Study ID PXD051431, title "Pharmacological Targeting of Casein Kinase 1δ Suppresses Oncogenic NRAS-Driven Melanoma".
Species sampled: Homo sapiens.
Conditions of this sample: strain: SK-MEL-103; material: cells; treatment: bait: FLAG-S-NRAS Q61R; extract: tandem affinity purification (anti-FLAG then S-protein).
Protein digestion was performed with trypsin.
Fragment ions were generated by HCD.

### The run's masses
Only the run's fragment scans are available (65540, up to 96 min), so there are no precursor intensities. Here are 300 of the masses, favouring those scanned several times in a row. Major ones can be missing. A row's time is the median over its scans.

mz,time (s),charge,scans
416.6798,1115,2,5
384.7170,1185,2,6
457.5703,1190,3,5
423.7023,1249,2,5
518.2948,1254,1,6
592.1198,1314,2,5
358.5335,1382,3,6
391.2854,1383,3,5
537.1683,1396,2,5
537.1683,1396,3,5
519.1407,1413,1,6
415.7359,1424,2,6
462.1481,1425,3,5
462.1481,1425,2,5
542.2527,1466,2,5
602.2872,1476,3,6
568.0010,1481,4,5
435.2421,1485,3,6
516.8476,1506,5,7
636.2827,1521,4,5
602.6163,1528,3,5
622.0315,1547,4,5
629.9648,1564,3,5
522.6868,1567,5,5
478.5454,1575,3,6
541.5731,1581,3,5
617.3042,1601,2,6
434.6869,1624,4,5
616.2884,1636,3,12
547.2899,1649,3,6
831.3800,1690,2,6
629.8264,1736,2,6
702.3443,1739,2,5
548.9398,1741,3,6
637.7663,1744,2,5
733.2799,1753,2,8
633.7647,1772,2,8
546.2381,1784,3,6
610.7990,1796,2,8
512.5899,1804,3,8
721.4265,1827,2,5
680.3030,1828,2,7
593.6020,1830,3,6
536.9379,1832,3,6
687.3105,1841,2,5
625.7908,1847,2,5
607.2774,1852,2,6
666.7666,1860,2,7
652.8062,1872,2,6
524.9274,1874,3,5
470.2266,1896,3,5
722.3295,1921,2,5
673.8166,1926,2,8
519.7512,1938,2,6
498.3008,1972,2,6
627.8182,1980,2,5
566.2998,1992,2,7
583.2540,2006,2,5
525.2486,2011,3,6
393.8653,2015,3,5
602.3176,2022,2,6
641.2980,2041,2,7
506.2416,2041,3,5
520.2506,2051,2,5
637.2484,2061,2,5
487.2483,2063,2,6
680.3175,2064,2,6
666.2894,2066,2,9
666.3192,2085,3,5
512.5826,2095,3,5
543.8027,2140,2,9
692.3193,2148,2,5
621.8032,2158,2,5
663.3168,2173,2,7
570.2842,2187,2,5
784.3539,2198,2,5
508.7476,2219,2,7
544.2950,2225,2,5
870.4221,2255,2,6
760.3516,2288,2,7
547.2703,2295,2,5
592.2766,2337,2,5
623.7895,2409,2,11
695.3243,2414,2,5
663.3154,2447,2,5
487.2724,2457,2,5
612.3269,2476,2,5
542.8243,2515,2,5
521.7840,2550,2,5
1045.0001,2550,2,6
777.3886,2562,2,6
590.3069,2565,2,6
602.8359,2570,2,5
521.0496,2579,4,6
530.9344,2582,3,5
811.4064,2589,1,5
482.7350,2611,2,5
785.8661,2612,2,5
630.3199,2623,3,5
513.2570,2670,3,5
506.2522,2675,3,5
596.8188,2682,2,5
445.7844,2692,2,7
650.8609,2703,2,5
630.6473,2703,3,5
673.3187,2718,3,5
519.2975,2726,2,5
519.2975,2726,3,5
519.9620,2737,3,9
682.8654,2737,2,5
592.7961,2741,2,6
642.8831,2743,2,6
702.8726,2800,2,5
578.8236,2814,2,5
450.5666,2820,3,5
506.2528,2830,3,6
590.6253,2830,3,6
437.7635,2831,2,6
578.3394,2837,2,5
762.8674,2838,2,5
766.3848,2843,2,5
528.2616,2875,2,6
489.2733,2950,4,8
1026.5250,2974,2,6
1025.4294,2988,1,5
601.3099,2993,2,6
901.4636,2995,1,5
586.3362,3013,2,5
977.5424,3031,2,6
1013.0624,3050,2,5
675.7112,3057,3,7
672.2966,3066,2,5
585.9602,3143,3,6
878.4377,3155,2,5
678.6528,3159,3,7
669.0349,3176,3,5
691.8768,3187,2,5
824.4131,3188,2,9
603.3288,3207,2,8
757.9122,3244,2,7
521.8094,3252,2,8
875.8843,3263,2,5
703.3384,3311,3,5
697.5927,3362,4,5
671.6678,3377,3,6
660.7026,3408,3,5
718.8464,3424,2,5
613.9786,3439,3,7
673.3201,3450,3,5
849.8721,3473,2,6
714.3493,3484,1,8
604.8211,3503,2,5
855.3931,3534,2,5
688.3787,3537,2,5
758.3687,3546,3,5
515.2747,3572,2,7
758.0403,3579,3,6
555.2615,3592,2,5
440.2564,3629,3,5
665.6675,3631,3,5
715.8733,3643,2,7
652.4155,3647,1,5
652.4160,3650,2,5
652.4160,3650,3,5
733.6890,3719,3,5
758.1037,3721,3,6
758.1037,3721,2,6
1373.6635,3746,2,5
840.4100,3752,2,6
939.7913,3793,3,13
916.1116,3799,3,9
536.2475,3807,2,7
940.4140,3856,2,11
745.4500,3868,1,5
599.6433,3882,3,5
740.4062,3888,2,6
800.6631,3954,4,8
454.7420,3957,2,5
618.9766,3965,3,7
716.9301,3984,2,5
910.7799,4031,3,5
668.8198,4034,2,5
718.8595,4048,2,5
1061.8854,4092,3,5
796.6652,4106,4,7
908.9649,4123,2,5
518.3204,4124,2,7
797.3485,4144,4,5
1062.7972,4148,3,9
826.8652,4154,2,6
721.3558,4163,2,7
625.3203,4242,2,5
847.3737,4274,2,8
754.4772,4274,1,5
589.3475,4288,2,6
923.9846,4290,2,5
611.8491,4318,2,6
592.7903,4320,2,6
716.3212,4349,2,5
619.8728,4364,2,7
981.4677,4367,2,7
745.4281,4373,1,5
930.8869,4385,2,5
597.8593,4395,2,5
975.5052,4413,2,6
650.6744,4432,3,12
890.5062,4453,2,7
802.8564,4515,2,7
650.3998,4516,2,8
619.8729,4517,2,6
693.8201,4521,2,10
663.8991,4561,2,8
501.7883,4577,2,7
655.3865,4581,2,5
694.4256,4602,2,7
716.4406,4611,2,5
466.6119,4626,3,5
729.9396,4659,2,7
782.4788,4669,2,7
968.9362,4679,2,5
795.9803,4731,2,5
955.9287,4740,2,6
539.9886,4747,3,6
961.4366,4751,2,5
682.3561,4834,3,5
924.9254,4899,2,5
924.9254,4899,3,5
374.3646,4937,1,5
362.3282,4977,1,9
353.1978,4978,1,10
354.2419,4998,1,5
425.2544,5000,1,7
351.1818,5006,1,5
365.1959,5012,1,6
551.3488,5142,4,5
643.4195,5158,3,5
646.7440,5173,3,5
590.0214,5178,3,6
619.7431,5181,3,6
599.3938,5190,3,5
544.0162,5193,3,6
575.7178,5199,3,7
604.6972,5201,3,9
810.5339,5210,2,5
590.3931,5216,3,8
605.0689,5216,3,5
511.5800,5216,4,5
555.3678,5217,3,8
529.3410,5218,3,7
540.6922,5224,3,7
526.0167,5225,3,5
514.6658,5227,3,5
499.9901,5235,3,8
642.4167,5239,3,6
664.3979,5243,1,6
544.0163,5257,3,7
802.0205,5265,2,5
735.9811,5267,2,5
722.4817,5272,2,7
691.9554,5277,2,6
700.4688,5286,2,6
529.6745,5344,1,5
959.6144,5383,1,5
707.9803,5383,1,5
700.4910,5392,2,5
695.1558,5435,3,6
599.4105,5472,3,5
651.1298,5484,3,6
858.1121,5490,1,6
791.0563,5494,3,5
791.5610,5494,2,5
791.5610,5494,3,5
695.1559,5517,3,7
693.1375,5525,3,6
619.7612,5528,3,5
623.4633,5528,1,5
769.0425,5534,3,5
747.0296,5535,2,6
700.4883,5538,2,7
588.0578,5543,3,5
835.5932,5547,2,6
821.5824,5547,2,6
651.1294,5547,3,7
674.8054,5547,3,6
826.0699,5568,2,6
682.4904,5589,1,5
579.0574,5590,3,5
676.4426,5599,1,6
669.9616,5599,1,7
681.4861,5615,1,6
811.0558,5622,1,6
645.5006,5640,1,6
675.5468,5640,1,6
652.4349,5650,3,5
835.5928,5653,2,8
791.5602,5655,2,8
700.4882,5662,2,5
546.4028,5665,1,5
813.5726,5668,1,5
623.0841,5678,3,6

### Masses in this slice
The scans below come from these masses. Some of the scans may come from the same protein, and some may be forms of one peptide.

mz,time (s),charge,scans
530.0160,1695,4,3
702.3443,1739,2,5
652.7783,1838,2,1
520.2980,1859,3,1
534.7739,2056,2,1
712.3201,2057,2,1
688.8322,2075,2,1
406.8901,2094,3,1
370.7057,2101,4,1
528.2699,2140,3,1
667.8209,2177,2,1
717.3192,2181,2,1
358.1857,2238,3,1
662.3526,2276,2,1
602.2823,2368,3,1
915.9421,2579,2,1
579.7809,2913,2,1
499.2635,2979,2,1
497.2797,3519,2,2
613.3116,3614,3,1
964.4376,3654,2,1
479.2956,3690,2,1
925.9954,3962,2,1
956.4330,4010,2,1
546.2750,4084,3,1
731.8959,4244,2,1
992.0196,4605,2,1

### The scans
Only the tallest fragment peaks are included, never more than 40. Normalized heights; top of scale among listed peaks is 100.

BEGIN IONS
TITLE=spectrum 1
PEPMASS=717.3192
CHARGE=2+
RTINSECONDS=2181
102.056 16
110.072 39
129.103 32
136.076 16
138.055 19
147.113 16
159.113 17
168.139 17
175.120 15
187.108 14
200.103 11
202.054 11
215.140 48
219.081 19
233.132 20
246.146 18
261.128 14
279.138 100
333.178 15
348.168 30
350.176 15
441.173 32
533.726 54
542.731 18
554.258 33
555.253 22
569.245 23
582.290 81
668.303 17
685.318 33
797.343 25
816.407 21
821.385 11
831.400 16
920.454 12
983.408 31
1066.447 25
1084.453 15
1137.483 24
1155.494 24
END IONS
Candidate: SSEHINEGETAM(+15.99)L
Confidence in the match: 99%
Protein: Basigin (BSG, P35613)
Annotation:
279.138	y2
533.726	b10-H2O²⁺
215.140	y2-CH4SO
110.072	immonium H
685.318	p-CH4SO²⁺
554.258	b5
441.173	b4
983.408	b9
1066.447	b10-H2O
797.343	b7
1155.494	b11
1137.483	b11-H2O
569.245	b11-H2O²⁺
219.081	AM(+15.99) internal
542.731	b10²⁺
668.303	b6
102.056	immonium E
350.176	y3
1084.453	b10
261.128	y2-H2O

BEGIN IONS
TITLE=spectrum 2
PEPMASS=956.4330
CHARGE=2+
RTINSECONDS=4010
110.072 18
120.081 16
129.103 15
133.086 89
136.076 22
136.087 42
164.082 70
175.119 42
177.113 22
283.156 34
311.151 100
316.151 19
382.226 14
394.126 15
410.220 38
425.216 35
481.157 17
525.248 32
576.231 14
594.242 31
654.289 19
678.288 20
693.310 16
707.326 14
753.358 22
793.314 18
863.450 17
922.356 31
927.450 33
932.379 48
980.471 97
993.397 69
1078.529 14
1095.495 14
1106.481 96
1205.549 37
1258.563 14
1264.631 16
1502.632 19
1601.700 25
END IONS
Candidate: LSDYDLVLAEDEEMNR
Confidence in the match: 90%
Protein: Guanine nucleotide-binding protein G(i) subunit alpha-3 (GNAI3, P08754) (or a close relative)
Annotation:
1106.481	y9
993.397	y8
175.119	y1
1205.549	y10
594.242	b5
922.356	y7
136.076	immonium Y
678.288	y5
316.151	b3
793.314	y6
481.157	SDYD internal
394.126	DYD internal
707.326	b6
576.231	b5-H2O

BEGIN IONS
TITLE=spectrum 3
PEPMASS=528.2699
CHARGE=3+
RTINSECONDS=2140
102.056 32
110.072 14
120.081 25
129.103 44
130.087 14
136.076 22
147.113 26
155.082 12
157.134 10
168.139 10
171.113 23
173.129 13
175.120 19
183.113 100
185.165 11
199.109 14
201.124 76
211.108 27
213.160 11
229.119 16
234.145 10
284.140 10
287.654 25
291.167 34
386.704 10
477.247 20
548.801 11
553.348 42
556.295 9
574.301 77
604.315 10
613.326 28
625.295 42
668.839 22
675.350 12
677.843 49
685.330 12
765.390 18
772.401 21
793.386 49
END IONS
Candidate: EVEERPAPTPWGSK
Confidence in the match: 99%
Protein: Actin-related protein 2/3 complex subunit 1B (ARPC1B, O15143)
Annotation:
574.301	y5
201.124	a2
793.386	b7-H2O
677.843	y12²⁺
129.103	y1-H2O
625.295	b5-H2O
291.167	y3
102.056	a1
613.326	y11²⁺
211.108	b2-H2O
147.113	y1
287.654	y5²⁺
171.113	PT-CO internal
668.839	y12-H2O²⁺
772.401	y7
477.247	y4
229.119	b2
130.087	y1-NH3
199.109	PT internal
675.350	y6
548.801	y10²⁺
234.145	y2
284.140	PW internal
604.315	y11-H2O²⁺
386.704	y7²⁺
556.295	y5-H2O

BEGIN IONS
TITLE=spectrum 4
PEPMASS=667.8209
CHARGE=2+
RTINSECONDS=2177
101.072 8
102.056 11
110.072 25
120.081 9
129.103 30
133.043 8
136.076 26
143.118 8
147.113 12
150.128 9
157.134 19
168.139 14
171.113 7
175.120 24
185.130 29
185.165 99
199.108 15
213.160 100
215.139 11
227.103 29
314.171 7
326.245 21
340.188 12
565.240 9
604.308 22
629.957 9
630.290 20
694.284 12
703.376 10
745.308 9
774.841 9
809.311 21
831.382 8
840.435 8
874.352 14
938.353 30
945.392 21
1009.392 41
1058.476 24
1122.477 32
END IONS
Candidate: LVLAEDEEM(+15.99)NR
Confidence in the match: 99%
Protein: Guanine nucleotide-binding protein G(i) subunit alpha-3 (GNAI3, P08754) (or a close relative)
Annotation:
213.160	b2
185.165	a2
1009.392	y8
1122.477	y9
938.353	y7
185.130	LA internal
175.120	y1
1058.476	y9-CH4SO
945.392	y8-CH4SO
809.311	y6
326.245	b3
630.290	y5-CH4SO
157.134	LA-CO internal
874.352	y7-CH4SO
694.284	y5
102.056	immonium E
565.240	y4
745.308	y6-CH4SO
314.171	LAE internal

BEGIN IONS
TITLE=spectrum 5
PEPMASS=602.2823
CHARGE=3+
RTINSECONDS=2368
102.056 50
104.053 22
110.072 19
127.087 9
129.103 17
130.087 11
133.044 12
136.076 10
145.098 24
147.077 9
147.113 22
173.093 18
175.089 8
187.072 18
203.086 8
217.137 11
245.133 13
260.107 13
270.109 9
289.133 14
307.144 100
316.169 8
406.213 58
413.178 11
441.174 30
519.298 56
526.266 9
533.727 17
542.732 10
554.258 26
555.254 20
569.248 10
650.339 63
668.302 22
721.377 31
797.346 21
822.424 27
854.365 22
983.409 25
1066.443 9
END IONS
Compared with scan 1, this peptide measures about 371.20 Da heavier. The peaks in common include scan 1's b4, b5, b6, b7, b9 and b10²⁺. Moved by the same mass: that scan's y2 to 650.339 (y5 here), y3 to 721.377 (y6 here).
Candidate: SSEHINEGETAMLVC(+57.02)K
Confidence in the match: 99%
Protein: Basigin (BSG, P35613)
Annotation:
307.144	y2
650.339	y5
406.213	y3
519.298	y4
102.056	immonium E
721.377	y6
441.174	b4
822.424	y7
554.258	b5
983.409	b9
145.098	TA-CO internal
104.053	immonium M
854.365	b8
147.113	y1
668.302	b6
797.346	b7
110.072	immonium H
173.093	TA internal
187.072	EG internal
129.103	y1-H2O
533.727	b10-H2O²⁺
289.133	y2-H2O
260.107	VC(+57.02) internal
245.133	ML internal
133.044	immonium C(cam)
130.087	y1-NH3
413.178	a4
217.137	ML-CO internal
542.732	b10²⁺
569.248	b11-H2O²⁺
147.077	a2
526.266	a5
1066.443	b10-H2O
203.086	AM internal
175.089	AM-CO internal
316.169	AML internal

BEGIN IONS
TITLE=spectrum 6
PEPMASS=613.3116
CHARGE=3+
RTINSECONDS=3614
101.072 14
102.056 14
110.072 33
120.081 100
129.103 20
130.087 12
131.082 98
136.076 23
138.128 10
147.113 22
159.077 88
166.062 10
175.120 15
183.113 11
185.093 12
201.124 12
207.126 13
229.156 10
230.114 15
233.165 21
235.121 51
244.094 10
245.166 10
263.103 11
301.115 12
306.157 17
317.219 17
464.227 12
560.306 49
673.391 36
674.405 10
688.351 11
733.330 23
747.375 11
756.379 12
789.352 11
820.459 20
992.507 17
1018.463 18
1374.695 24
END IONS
Candidate: SAAPHPGDIGDFINEGLK
Confidence in the match: 99%
Protein: Cadherin-2 (CDH2, P19022)
Annotation:
120.081	immonium F
131.082	a2
159.077	b2
235.121	PH internal
560.306	y5
673.391	y6
110.072	immonium H
1374.695	y13
733.330	b8
147.113	y1
820.459	y7
129.103	y1-H2O
1018.463	b11
317.219	y3
992.507	y9
306.157	APH internal
230.114	b3
102.056	immonium E
207.126	PH-CO internal
756.379	y14²⁺
464.227	b5
130.087	y1-NH3
301.115	NEG internal
747.375	y14-H2O²⁺
263.103	DF internal
244.094	NE internal

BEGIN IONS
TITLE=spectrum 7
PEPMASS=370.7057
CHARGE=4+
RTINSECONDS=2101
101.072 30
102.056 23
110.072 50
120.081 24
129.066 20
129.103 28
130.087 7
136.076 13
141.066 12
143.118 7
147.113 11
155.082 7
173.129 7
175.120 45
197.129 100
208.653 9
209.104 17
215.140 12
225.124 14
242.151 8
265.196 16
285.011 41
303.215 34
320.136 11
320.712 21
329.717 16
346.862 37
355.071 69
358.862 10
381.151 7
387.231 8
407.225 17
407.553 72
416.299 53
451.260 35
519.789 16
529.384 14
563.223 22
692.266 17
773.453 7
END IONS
Candidate: ELQAHGADELLKR
Confidence in the match: 99%
Protein: Actin-related protein 2/3 complex subunit 2 (ARPC2, O15144)
Annotation:
416.299	y3
110.072	immonium H
175.120	y1
346.862	y9³⁺
451.260	y8²⁺
303.215	y2
101.072	immonium Q
102.056	a1
320.712	y5-H2O²⁺
129.066	GA internal
209.104	AH internal
519.789	y9²⁺
265.196	y4²⁺
329.717	y5²⁺
225.124	b2-H2O
529.384	y4
215.140	a2
208.653	y3²⁺
387.231	y6²⁺
242.151	LQ internal
773.453	y6
381.151	HGAD internal

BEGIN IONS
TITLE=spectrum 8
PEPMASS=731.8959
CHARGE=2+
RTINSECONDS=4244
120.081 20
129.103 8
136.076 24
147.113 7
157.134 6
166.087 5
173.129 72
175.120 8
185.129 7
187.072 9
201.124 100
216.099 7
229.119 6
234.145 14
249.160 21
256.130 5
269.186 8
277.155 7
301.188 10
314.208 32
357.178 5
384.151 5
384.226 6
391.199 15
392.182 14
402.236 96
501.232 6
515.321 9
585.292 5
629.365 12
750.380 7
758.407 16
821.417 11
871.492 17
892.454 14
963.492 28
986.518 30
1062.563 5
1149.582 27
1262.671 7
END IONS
Candidate: SLLYDLENLPASK
Confidence in the match: 99%
Protein: Actin-related protein 2/3 complex subunit 2 (ARPC2, O15144)
Annotation:
201.124	b2
402.236	y4
173.129	a2
314.208	b3
986.518	y9
1149.582	y10
136.076	immonium Y
249.160	LY-CO internal
871.492	y8
758.407	y7
392.182	LYD internal
234.145	y2
629.365	y6
515.321	y5
129.103	y1-H2O
147.113	y1
1262.671	y11
277.155	LY internal
384.226	y4-H2O
229.119	DL internal
256.130	PAS internal
357.178	LEN internal

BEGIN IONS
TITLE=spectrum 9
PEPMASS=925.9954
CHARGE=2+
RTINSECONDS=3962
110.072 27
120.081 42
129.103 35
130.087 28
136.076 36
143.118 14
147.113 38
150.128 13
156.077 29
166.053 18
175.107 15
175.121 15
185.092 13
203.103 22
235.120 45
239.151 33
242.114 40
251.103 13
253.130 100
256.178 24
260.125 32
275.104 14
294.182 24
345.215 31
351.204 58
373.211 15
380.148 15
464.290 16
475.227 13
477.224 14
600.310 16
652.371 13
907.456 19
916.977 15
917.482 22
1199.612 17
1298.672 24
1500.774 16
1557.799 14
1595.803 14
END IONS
Candidate: VRPAELEQFESTIGFK
Confidence in the match: 90%
Protein: Band 4.1-like protein 2 (EPB41L2, O43491)
Annotation:
351.204	y3
120.081	immonium F
147.113	y1
129.103	y1-H2O
239.151	b2-NH3
130.087	y1-NH3
256.178	b2
1298.672	y11
294.182	y2
917.482	p-NH3²⁺
1199.612	b10
600.310	b10²⁺
464.290	y4
1500.774	b13
916.977	p-H2O²⁺
1595.803	y14
1557.799	b14
652.371	y6

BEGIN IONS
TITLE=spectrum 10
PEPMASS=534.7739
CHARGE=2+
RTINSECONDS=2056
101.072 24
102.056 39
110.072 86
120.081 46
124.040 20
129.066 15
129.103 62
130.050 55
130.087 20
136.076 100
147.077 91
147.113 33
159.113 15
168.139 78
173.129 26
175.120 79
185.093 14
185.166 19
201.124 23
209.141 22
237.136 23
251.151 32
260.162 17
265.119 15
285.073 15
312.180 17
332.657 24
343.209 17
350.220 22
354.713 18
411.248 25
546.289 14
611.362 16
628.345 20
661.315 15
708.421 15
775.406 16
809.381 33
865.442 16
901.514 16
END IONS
Candidate: IHVSDQELQ
Confidence in the match: 98%
Protein: Ubiquitin-like modifier-activating enzyme 1 (UBA1, P22314)
Annotation:
147.077	y1
110.072	immonium H
130.050	y1-NH3
102.056	immonium E
809.381	b7
251.151	b2
101.072	immonium Q
350.220	b3
260.162	y2
129.066	y1-H2O

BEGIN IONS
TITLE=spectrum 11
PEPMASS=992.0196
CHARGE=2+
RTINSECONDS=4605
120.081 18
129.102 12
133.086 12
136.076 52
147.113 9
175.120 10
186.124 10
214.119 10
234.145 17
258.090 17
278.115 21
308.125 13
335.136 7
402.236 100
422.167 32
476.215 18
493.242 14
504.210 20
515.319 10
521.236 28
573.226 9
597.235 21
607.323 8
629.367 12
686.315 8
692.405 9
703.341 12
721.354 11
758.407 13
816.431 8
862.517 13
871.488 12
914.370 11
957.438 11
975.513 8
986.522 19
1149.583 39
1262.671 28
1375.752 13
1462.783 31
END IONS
Against scan 8, this peptide measures about 520.25 Da heavier. The peaks in common include that scan's y4, y5, y6, y7, y8, y9, y10 and y11. Moved by the same mass: scan 8's b2 to 721.354 (b7 here).
Candidate: SGYNVSLLYDLENLPASK
Confidence in the match: 90%
Protein: Actin-related protein 2/3 complex subunit 2 (ARPC2, O15144)
Annotation:
402.236	y4
136.076	immonium Y
1149.583	y10
422.167	b4
1462.783	y13
521.236	b5
1262.671	y11
278.115	YN internal
504.210	b5-NH3
986.522	y9
234.145	y2
493.242	a5
1375.752	y12
758.407	y7
308.125	b3
703.341	b7-H2O
871.488	y8
129.102	y1-H2O
629.367	y6
721.354	b7
214.119	NV internal
186.124	NV-CO internal
515.319	y5
147.113	y1
816.431	b8-H2O
335.136	GYN internal

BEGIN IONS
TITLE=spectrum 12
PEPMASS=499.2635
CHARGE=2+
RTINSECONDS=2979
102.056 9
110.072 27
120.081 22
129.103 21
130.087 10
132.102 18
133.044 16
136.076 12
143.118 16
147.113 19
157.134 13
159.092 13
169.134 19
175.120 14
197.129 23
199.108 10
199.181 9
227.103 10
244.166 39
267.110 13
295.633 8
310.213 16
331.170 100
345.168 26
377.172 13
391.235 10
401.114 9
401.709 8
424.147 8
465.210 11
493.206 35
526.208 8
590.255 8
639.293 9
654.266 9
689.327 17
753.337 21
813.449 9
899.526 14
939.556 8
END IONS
Candidate: VC(+57.02)EHLNLL
Confidence in the match: 65%
Protein: Band 4.1-like protein 2 (EPB41L2, O43491) (or a close relative), if the peptide is right
Annotation:
110.072	immonium H
753.337	b6
132.102	y1
133.044	immonium C(cam)
377.172	b6²⁺
102.056	immonium E
639.293	b5
526.208	b4

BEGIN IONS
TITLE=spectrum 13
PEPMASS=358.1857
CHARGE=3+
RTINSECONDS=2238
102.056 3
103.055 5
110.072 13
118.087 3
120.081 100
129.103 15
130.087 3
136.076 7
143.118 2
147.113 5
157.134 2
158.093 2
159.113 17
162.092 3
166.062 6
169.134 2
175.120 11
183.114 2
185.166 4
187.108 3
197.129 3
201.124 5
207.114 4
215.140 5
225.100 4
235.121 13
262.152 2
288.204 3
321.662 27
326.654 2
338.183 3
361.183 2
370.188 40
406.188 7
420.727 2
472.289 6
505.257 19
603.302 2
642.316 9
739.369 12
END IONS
Candidate: FSVPHVC(+57.02)AR
Confidence in the match: 99%
Protein: Protein transport protein Sec16A (SEC16A, O15027)
Annotation:
120.081	immonium F
370.188	y6²⁺
321.662	y5²⁺
505.257	y4
159.113	SV-CO internal
110.072	immonium H
235.121	PH internal
739.369	y6
175.120	y1
642.316	y5
406.188	y3
207.114	a2
187.108	SV internal
197.129	VP internal
158.093	y1-NH3
169.134	VP-CO internal

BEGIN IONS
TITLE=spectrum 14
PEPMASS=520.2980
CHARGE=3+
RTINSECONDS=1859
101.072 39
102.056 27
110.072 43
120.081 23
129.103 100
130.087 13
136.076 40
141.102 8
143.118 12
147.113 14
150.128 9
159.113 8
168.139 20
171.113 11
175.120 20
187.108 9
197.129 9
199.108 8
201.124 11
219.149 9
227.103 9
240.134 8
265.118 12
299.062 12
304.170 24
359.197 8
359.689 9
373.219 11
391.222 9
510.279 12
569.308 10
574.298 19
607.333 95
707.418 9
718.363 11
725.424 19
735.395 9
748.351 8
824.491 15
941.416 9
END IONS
Candidate: LGIKPESVQPHRPT
Confidence in the match: 99%
Protein: Cysteine and glycine-rich protein 2 (CSRP2, Q16527)
Annotation:
607.333	y5
110.072	immonium H
101.072	immonium Q
102.056	y1-H2O
304.170	y5²⁺
574.298	y10²⁺
725.424	b7
824.491	b8
510.279	y4
143.118	a2
718.363	y6-NH3
373.219	y3
171.113	b2
227.103	PE internal
187.108	SV internal
359.689	y6-NH3²⁺
391.222	PHR internal
735.395	y6
359.197	y6-H2O²⁺
199.108	y2-H2O
159.113	SV-CO internal

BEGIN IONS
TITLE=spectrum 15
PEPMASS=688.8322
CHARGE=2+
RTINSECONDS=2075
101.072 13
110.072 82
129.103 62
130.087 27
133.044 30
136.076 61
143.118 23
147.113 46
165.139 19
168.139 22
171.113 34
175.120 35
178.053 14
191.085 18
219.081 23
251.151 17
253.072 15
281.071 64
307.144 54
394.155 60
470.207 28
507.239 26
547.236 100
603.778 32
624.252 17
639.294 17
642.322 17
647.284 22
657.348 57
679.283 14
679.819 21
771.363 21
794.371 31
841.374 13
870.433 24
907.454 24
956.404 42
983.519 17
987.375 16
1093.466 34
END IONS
Candidate: VAIHDEEIYC(+57.02)K
Confidence in the match: 99%
Protein: Cysteine and glycine-rich protein 2 (CSRP2, Q16527)
Annotation:
547.236	y8²⁺
110.072	immonium H
129.103	y1-H2O
136.076	immonium Y
307.144	y2
147.113	y1
956.404	y7
1093.466	y8
171.113	b2
603.778	y9²⁺
794.371	b7
133.044	immonium C(cam)
470.207	y3
130.087	y1-NH3
907.454	b8
143.118	a2
679.819	p-H2O²⁺
251.151	IH internal
639.294	y10²⁺
841.374	y6

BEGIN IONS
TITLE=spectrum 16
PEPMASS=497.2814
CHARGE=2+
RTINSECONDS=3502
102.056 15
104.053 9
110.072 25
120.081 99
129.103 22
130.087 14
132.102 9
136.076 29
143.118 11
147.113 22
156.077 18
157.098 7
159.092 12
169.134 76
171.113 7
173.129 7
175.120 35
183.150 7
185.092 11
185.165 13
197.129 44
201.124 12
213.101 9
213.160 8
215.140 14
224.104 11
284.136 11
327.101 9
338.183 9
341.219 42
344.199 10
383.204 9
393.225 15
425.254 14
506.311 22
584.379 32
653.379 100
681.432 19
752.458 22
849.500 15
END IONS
Candidate: GSPVFIAFR
Confidence in the match: 99%
Protein: CD166 antigen (ALCAM, Q13740)
Annotation:
653.379	y5
120.081	immonium F
175.120	y1
506.311	y4
393.225	y3
849.500	y7
425.254	y7²⁺
224.104	b3-H2O
344.199	PVF internal

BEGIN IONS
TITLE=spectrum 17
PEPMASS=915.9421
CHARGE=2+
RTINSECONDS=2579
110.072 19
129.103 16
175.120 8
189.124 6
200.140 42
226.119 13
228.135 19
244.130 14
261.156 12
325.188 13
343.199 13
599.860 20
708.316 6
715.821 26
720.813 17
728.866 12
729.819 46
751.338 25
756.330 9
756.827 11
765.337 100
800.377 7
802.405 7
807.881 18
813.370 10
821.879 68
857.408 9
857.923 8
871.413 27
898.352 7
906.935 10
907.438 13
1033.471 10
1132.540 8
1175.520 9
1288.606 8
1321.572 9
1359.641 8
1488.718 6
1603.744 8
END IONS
Candidate: NIDDGTSDRPYSHALVA
Confidence in the match: 90%
Protein: Large ribosomal subunit protein eL27 (RPL27, P61353)
Annotation:
765.337	b14²⁺
821.879	b15²⁺
729.819	b13²⁺
200.140	a2
871.413	b16²⁺
110.072	immonium H
228.135	b2
720.813	b13-H2O²⁺
907.438	p-H2O²⁺ iso1
756.827	b14-NH3²⁺
813.370	b15-NH3²⁺
906.935	p-H2O²⁺
1321.572	b12
756.330	b14-H2O²⁺
1603.744	y15
189.124	y2
1488.718	y14

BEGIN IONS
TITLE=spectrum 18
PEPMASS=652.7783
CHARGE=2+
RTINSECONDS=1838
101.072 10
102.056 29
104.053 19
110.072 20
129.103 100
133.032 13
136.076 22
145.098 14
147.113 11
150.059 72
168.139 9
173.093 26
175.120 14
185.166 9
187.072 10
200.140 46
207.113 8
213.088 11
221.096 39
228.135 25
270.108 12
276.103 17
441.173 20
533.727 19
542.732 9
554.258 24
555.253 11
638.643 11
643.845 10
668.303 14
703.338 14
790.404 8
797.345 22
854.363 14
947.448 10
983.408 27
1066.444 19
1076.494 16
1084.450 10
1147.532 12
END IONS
Relative to scan 5, the neutral mass is about 500.28 Da lighter. The peaks in common include scan 5's b4, b5, b6, b7, b8, b9 and b10²⁺. Moved by the same mass: that scan's y5 to 150.059 (y1 here), y6 to 221.096 (y2 here).
Candidate: SSEHINEGETAM
Confidence in the match: 99%
Protein: Basigin (BSG, P35613)
Annotation:
150.059	y1
200.140	IN-CO internal
221.096	y2
102.056	immonium E
983.408	b9
173.093	TA internal
228.135	IN internal
554.258	b5
797.345	b7
441.173	b4
110.072	immonium H
104.053	immonium M
533.727	b10-H2O²⁺
1066.444	b10-H2O
854.363	b8
668.303	b6
145.098	TA-CO internal
187.072	EG internal
1084.450	b10
542.732	b10²⁺

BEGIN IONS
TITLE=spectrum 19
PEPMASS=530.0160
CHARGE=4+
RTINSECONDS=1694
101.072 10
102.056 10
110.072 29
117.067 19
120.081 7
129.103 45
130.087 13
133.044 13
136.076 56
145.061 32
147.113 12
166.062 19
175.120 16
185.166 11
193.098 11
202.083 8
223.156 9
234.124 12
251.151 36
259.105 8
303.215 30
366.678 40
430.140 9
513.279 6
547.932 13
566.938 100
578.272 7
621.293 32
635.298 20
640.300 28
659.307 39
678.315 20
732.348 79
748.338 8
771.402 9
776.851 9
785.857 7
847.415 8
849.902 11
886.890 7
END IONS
Candidate: IHTGEKPYVC(+57.02)TVPGC(+57.02)DKR
Confidence in the match: 90%
Protein: Zinc finger protein 143 (ZNF143, P52747)
Annotation:
732.348	y6
136.076	immonium Y
366.678	y6²⁺
251.151	b2
303.215	y2
110.072	immonium H
635.298	y5
175.120	y1
133.044	immonium C(cam)
102.056	immonium E
430.140	PGC(+57.02)D internal
223.156	a2
578.272	y4
513.279	b9²⁺

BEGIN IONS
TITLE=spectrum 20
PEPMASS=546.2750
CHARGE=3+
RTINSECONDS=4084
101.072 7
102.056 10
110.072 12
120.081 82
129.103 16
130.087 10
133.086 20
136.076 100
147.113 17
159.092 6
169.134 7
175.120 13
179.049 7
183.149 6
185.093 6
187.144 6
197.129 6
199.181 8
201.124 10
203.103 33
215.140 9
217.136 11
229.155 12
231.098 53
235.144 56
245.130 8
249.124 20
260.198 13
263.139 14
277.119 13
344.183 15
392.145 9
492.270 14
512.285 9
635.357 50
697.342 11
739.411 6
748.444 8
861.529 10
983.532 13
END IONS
Candidate: YVFEDPFNIHDLK
Confidence in the match: 99%
Protein: ATP-dependent 6-phosphofructokinase, liver type (PFKL, P17858)
Annotation:
136.076	immonium Y
120.081	immonium F
235.144	a2
249.124	FE-CO internal
147.113	y1
129.103	y1-H2O
492.270	y8²⁺
263.139	b2
277.119	FE internal
260.198	y2
983.532	y8
110.072	immonium H
102.056	immonium E
130.087	y1-NH3
392.145	FED internal
512.285	y4
245.130	b2-H2O
739.411	y6

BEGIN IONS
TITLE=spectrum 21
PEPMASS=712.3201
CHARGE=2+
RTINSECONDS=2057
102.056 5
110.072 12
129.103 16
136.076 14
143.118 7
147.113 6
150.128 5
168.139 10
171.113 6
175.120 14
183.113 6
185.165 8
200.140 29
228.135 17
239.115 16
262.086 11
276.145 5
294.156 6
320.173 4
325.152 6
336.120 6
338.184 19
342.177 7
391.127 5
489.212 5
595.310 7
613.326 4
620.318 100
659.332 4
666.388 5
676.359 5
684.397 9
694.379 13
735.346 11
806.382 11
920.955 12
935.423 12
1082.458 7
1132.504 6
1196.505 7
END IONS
Candidate: NLNM(+15.99)EADPGQYR
Confidence in the match: 99%
Protein: Basigin (BSG, P35613)
Annotation:
620.318	y5
200.140	a2
338.184	y2
228.135	b2
136.076	immonium Y
175.120	y1
935.423	y8
806.382	y7
262.086	NM(+15.99) internal
735.346	y6
1082.458	y9
1196.505	y10
342.177	b3
1132.504	y10-CH4SO
325.152	b3-NH3
489.212	b4
102.056	immonium E
391.127	NM(+15.99)E internal
320.173	y2-H2O

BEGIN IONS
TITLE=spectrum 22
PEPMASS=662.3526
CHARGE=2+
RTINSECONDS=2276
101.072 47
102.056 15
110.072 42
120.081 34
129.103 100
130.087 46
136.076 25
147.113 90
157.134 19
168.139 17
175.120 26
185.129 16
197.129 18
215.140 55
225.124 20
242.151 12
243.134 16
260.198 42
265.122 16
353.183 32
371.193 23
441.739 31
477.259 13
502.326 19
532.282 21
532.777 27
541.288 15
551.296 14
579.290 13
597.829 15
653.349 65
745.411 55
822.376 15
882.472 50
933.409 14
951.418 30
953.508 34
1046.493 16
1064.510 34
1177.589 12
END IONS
Against scan 7, this peptide measures about 156.10 Da lighter. Shifted by that mass, divided by the ion's charge: that scan's y2 to 147.113 (y1 here), y3 to 260.198 (y2 here), y9²⁺ to 441.739 (y8²⁺ here).
Candidate: ELQAHGADELLK
Confidence in the match: 99%
Protein: Actin-related protein 2/3 complex subunit 2 (ARPC2, O15144)
Annotation:
129.103	y1-H2O
147.113	y1
653.349	p-H2O²⁺
215.140	a2
745.411	y7
882.472	y8
101.072	immonium Q
130.087	y1-NH3
110.072	immonium H
260.198	y2
953.508	y9
1064.510	b10
353.183	b3-H2O
441.739	y8²⁺
951.418	b9
532.777	y10-NH3²⁺
371.193	b3
532.282	y10-H2O²⁺
225.124	b2-H2O
502.326	y4
243.134	b2
1046.493	b10-H2O
541.288	y10²⁺
822.376	b8
102.056	a1
597.829	y11²⁺
551.296	a5
933.409	b9-H2O
477.259	y9²⁺
579.290	b5
1177.589	b11
242.151	LQ internal

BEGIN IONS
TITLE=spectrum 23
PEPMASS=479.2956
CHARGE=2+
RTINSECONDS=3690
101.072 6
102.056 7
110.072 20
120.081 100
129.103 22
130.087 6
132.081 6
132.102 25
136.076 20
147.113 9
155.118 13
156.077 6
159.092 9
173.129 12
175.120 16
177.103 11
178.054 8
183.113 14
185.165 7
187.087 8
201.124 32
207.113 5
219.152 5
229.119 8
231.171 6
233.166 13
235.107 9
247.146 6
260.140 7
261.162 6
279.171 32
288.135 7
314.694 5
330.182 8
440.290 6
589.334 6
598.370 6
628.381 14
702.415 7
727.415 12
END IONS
Candidate: TWKPTLVI
Confidence in the match: 45%
Protein: Actin-related protein 2/3 complex subunit 1B (ARPC1B, O15143), if the peptide is right
Annotation:
132.102	y1
727.415	b6
159.092	immonium W
260.140	a2
288.135	b2
231.171	y2

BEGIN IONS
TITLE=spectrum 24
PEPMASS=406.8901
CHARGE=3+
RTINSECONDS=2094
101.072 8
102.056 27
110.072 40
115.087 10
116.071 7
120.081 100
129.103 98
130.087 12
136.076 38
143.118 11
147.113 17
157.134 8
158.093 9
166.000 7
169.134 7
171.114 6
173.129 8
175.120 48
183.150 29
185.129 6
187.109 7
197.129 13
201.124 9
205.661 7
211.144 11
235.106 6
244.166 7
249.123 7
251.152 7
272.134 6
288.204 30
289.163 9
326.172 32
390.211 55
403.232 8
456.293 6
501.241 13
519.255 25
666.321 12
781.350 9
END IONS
Candidate: VKPIDFETNR
Confidence in the match: 98%
Protein: Cadherin-2 (CDH2, P19022)
Annotation:
120.081	immonium F
390.211	y3
175.120	y1
326.172	PID internal
102.056	immonium E
519.255	y4
501.241	y4-H2O
666.321	y5
211.144	b2-NH3
781.350	y6
158.093	y1-NH3
289.163	y2
272.134	y2-NH3

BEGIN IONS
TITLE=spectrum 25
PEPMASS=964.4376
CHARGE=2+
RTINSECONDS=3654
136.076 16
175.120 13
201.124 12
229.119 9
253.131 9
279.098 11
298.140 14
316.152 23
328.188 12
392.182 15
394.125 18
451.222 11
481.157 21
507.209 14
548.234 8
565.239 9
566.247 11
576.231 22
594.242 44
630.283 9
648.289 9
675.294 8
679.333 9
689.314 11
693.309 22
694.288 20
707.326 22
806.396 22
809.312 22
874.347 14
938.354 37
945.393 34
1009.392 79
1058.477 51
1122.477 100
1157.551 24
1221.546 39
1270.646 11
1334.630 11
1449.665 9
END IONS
Compared with scan 2, this peptide measures about 16.01 Da heavier. Shared peaks include that scan's b3, b5, b6 and y1. Shifted by that mass: that scan's y5 to 694.288, y6 to 809.312, y7 to 938.354, y8 to 1009.392, y9 to 1122.477.
Candidate: LSDYDLVLAEDEEM(+15.99)NR
Confidence in the match: 99%
Protein: Guanine nucleotide-binding protein G(i) subunit alpha-3 (GNAI3, P08754) (or a close relative)
Annotation:
1122.477	y9
1009.392	y8
1058.477	y9-CH4SO
594.242	b5
1221.546	y10
938.354	y7
945.393	y8-CH4SO
1157.551	y10-CH4SO
316.152	b3
576.231	b5-H2O
806.396	b7
707.326	b6
809.312	y6
481.157	SDYD internal
694.288	y5
394.125	DYD internal
136.076	immonium Y
392.182	YDL internal
298.140	b3-H2O
507.209	DYDL internal
175.120	y1
328.188	DLV internal
201.124	b2
279.098	DY internal
689.314	b6-H2O
566.247	a5
1334.630	y11
1449.665	y12
679.333	a6
565.239	y4
229.119	DL internal
630.283	y5-CH4SO

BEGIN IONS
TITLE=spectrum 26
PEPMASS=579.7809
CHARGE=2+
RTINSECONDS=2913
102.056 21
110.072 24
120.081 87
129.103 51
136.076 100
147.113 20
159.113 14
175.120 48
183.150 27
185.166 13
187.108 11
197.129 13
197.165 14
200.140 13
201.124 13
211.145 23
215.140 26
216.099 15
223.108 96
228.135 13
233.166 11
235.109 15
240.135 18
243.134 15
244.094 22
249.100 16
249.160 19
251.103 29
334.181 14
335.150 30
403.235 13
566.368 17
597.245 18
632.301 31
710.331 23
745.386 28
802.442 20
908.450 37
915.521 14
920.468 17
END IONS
Candidate: SYYLNDLDR
Confidence in the match: 99%
Protein: Guanine nucleotide-binding protein G(i) subunit alpha-3 (GNAI3, P08754)
Annotation:
136.076	immonium Y
223.108	a2
175.120	y1
908.450	y7
632.301	y5
251.103	b2
745.386	y6
403.235	y3

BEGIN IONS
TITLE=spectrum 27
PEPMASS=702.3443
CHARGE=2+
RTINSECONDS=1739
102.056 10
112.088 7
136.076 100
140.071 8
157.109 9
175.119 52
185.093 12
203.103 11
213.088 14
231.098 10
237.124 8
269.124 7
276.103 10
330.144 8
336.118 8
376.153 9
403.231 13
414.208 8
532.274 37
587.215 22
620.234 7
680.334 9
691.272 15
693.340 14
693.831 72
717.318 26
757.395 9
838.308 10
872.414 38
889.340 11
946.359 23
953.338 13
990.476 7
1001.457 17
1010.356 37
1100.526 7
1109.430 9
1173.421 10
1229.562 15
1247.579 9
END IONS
Candidate: RAGELTEDEVER
Confidence in the match: 99%
Protein: Small ribosomal subunit protein uS13 (RPS18, P62269)
Annotation:
693.831	p-NH3²⁺
175.119	y1
872.414	b8
532.274	y4
1001.457	b9
1229.562	b11
693.340	p-H2O²⁺
213.088	TE-H2O internal
403.231	y3
203.103	TE-CO internal
231.098	TE internal
102.056	immonium E
1247.579	y11
157.109	y1-H2O
414.208	b4
990.476	y8
112.088	immonium R-NH3
1100.526	b10

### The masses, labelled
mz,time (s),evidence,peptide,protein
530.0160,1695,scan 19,IHTGEKPYVC(+57.02)TVPGC(+57.02)DKR,ZNF143
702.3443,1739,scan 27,RAGELTEDEVER,RPS18
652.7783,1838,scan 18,SSEHINEGETAM,BSG
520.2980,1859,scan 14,LGIKPESVQPHRPT,CSRP2
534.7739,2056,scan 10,IHVSDQELQ,UBA1
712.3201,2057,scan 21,NLNM(+15.99)EADPGQYR,BSG
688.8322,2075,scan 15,VAIHDEEIYC(+57.02)K,CSRP2
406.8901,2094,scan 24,VKPIDFETNR,CDH2
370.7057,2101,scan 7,ELQAHGADELLKR,ARPC2
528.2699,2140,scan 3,EVEERPAPTPWGSK,ARPC1B
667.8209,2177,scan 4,LVLAEDEEM(+15.99)NR,GNAI3 (or a close relative)
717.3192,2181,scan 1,SSEHINEGETAM(+15.99)L,BSG
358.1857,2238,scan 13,FSVPHVC(+57.02)AR,SEC16A
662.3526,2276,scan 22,ELQAHGADELLK,ARPC2
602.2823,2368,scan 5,SSEHINEGETAMLVC(+57.02)K,BSG
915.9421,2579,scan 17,NIDDGTSDRPYSHALVA,RPL27
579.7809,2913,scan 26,SYYLNDLDR,GNAI3
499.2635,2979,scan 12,VC(+57.02)EHLNLL (uncertain),"EPB41L2 (or a close relative), if the peptide is right"
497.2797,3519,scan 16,GSPVFIAFR,ALCAM
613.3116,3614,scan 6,SAAPHPGDIGDFINEGLK,CDH2
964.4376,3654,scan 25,LSDYDLVLAEDEEM(+15.99)NR,GNAI3 (or a close relative)
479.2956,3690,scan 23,TWKPTLVI (only a guess),"ARPC1B, if the peptide is right"
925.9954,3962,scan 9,VRPAELEQFESTIGFK,EPB41L2
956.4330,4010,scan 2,LSDYDLVLAEDEEMNR,GNAI3 (or a close relative)
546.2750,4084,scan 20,YVFEDPFNIHDLK,PFKL
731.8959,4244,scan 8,SLLYDLENLPASK,ARPC2
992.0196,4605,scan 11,SGYNVSLLYDLENLPASK,ARPC2

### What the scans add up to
- Scans 1, 5, 18 and 21: 4 peptides of Basigin (BSG, P35613). These scans cover residues 228-243 and 289-300 of its 385 residues.
- Scans 2, 4, 25 and 26: 3 peptides of Guanine nucleotide-binding protein G(i) subunit alpha-3 (GNAI3, P08754). These scans cover residues 153-161 and 227-242 of its 354 residues. 2 of the peptides could also come from a close relative.
- Scans 6 and 24: 2 peptides of Cadherin-2 (CDH2, P19022). These scans cover residues 447-456 and 824-841 of its 906 residues.
- Scans 7, 8, 11 and 22: 4 peptides of Actin-related protein 2/3 complex subunit 2 (ARPC2, O15144). These scans cover residues 66-78 and 89-106 of its 300 residues.
- Scans 14 and 15: 2 peptides of Cysteine and glycine-rich protein 2 (CSRP2, Q16527). These scans cover residues 49-59 and 88-101 of its 193 residues.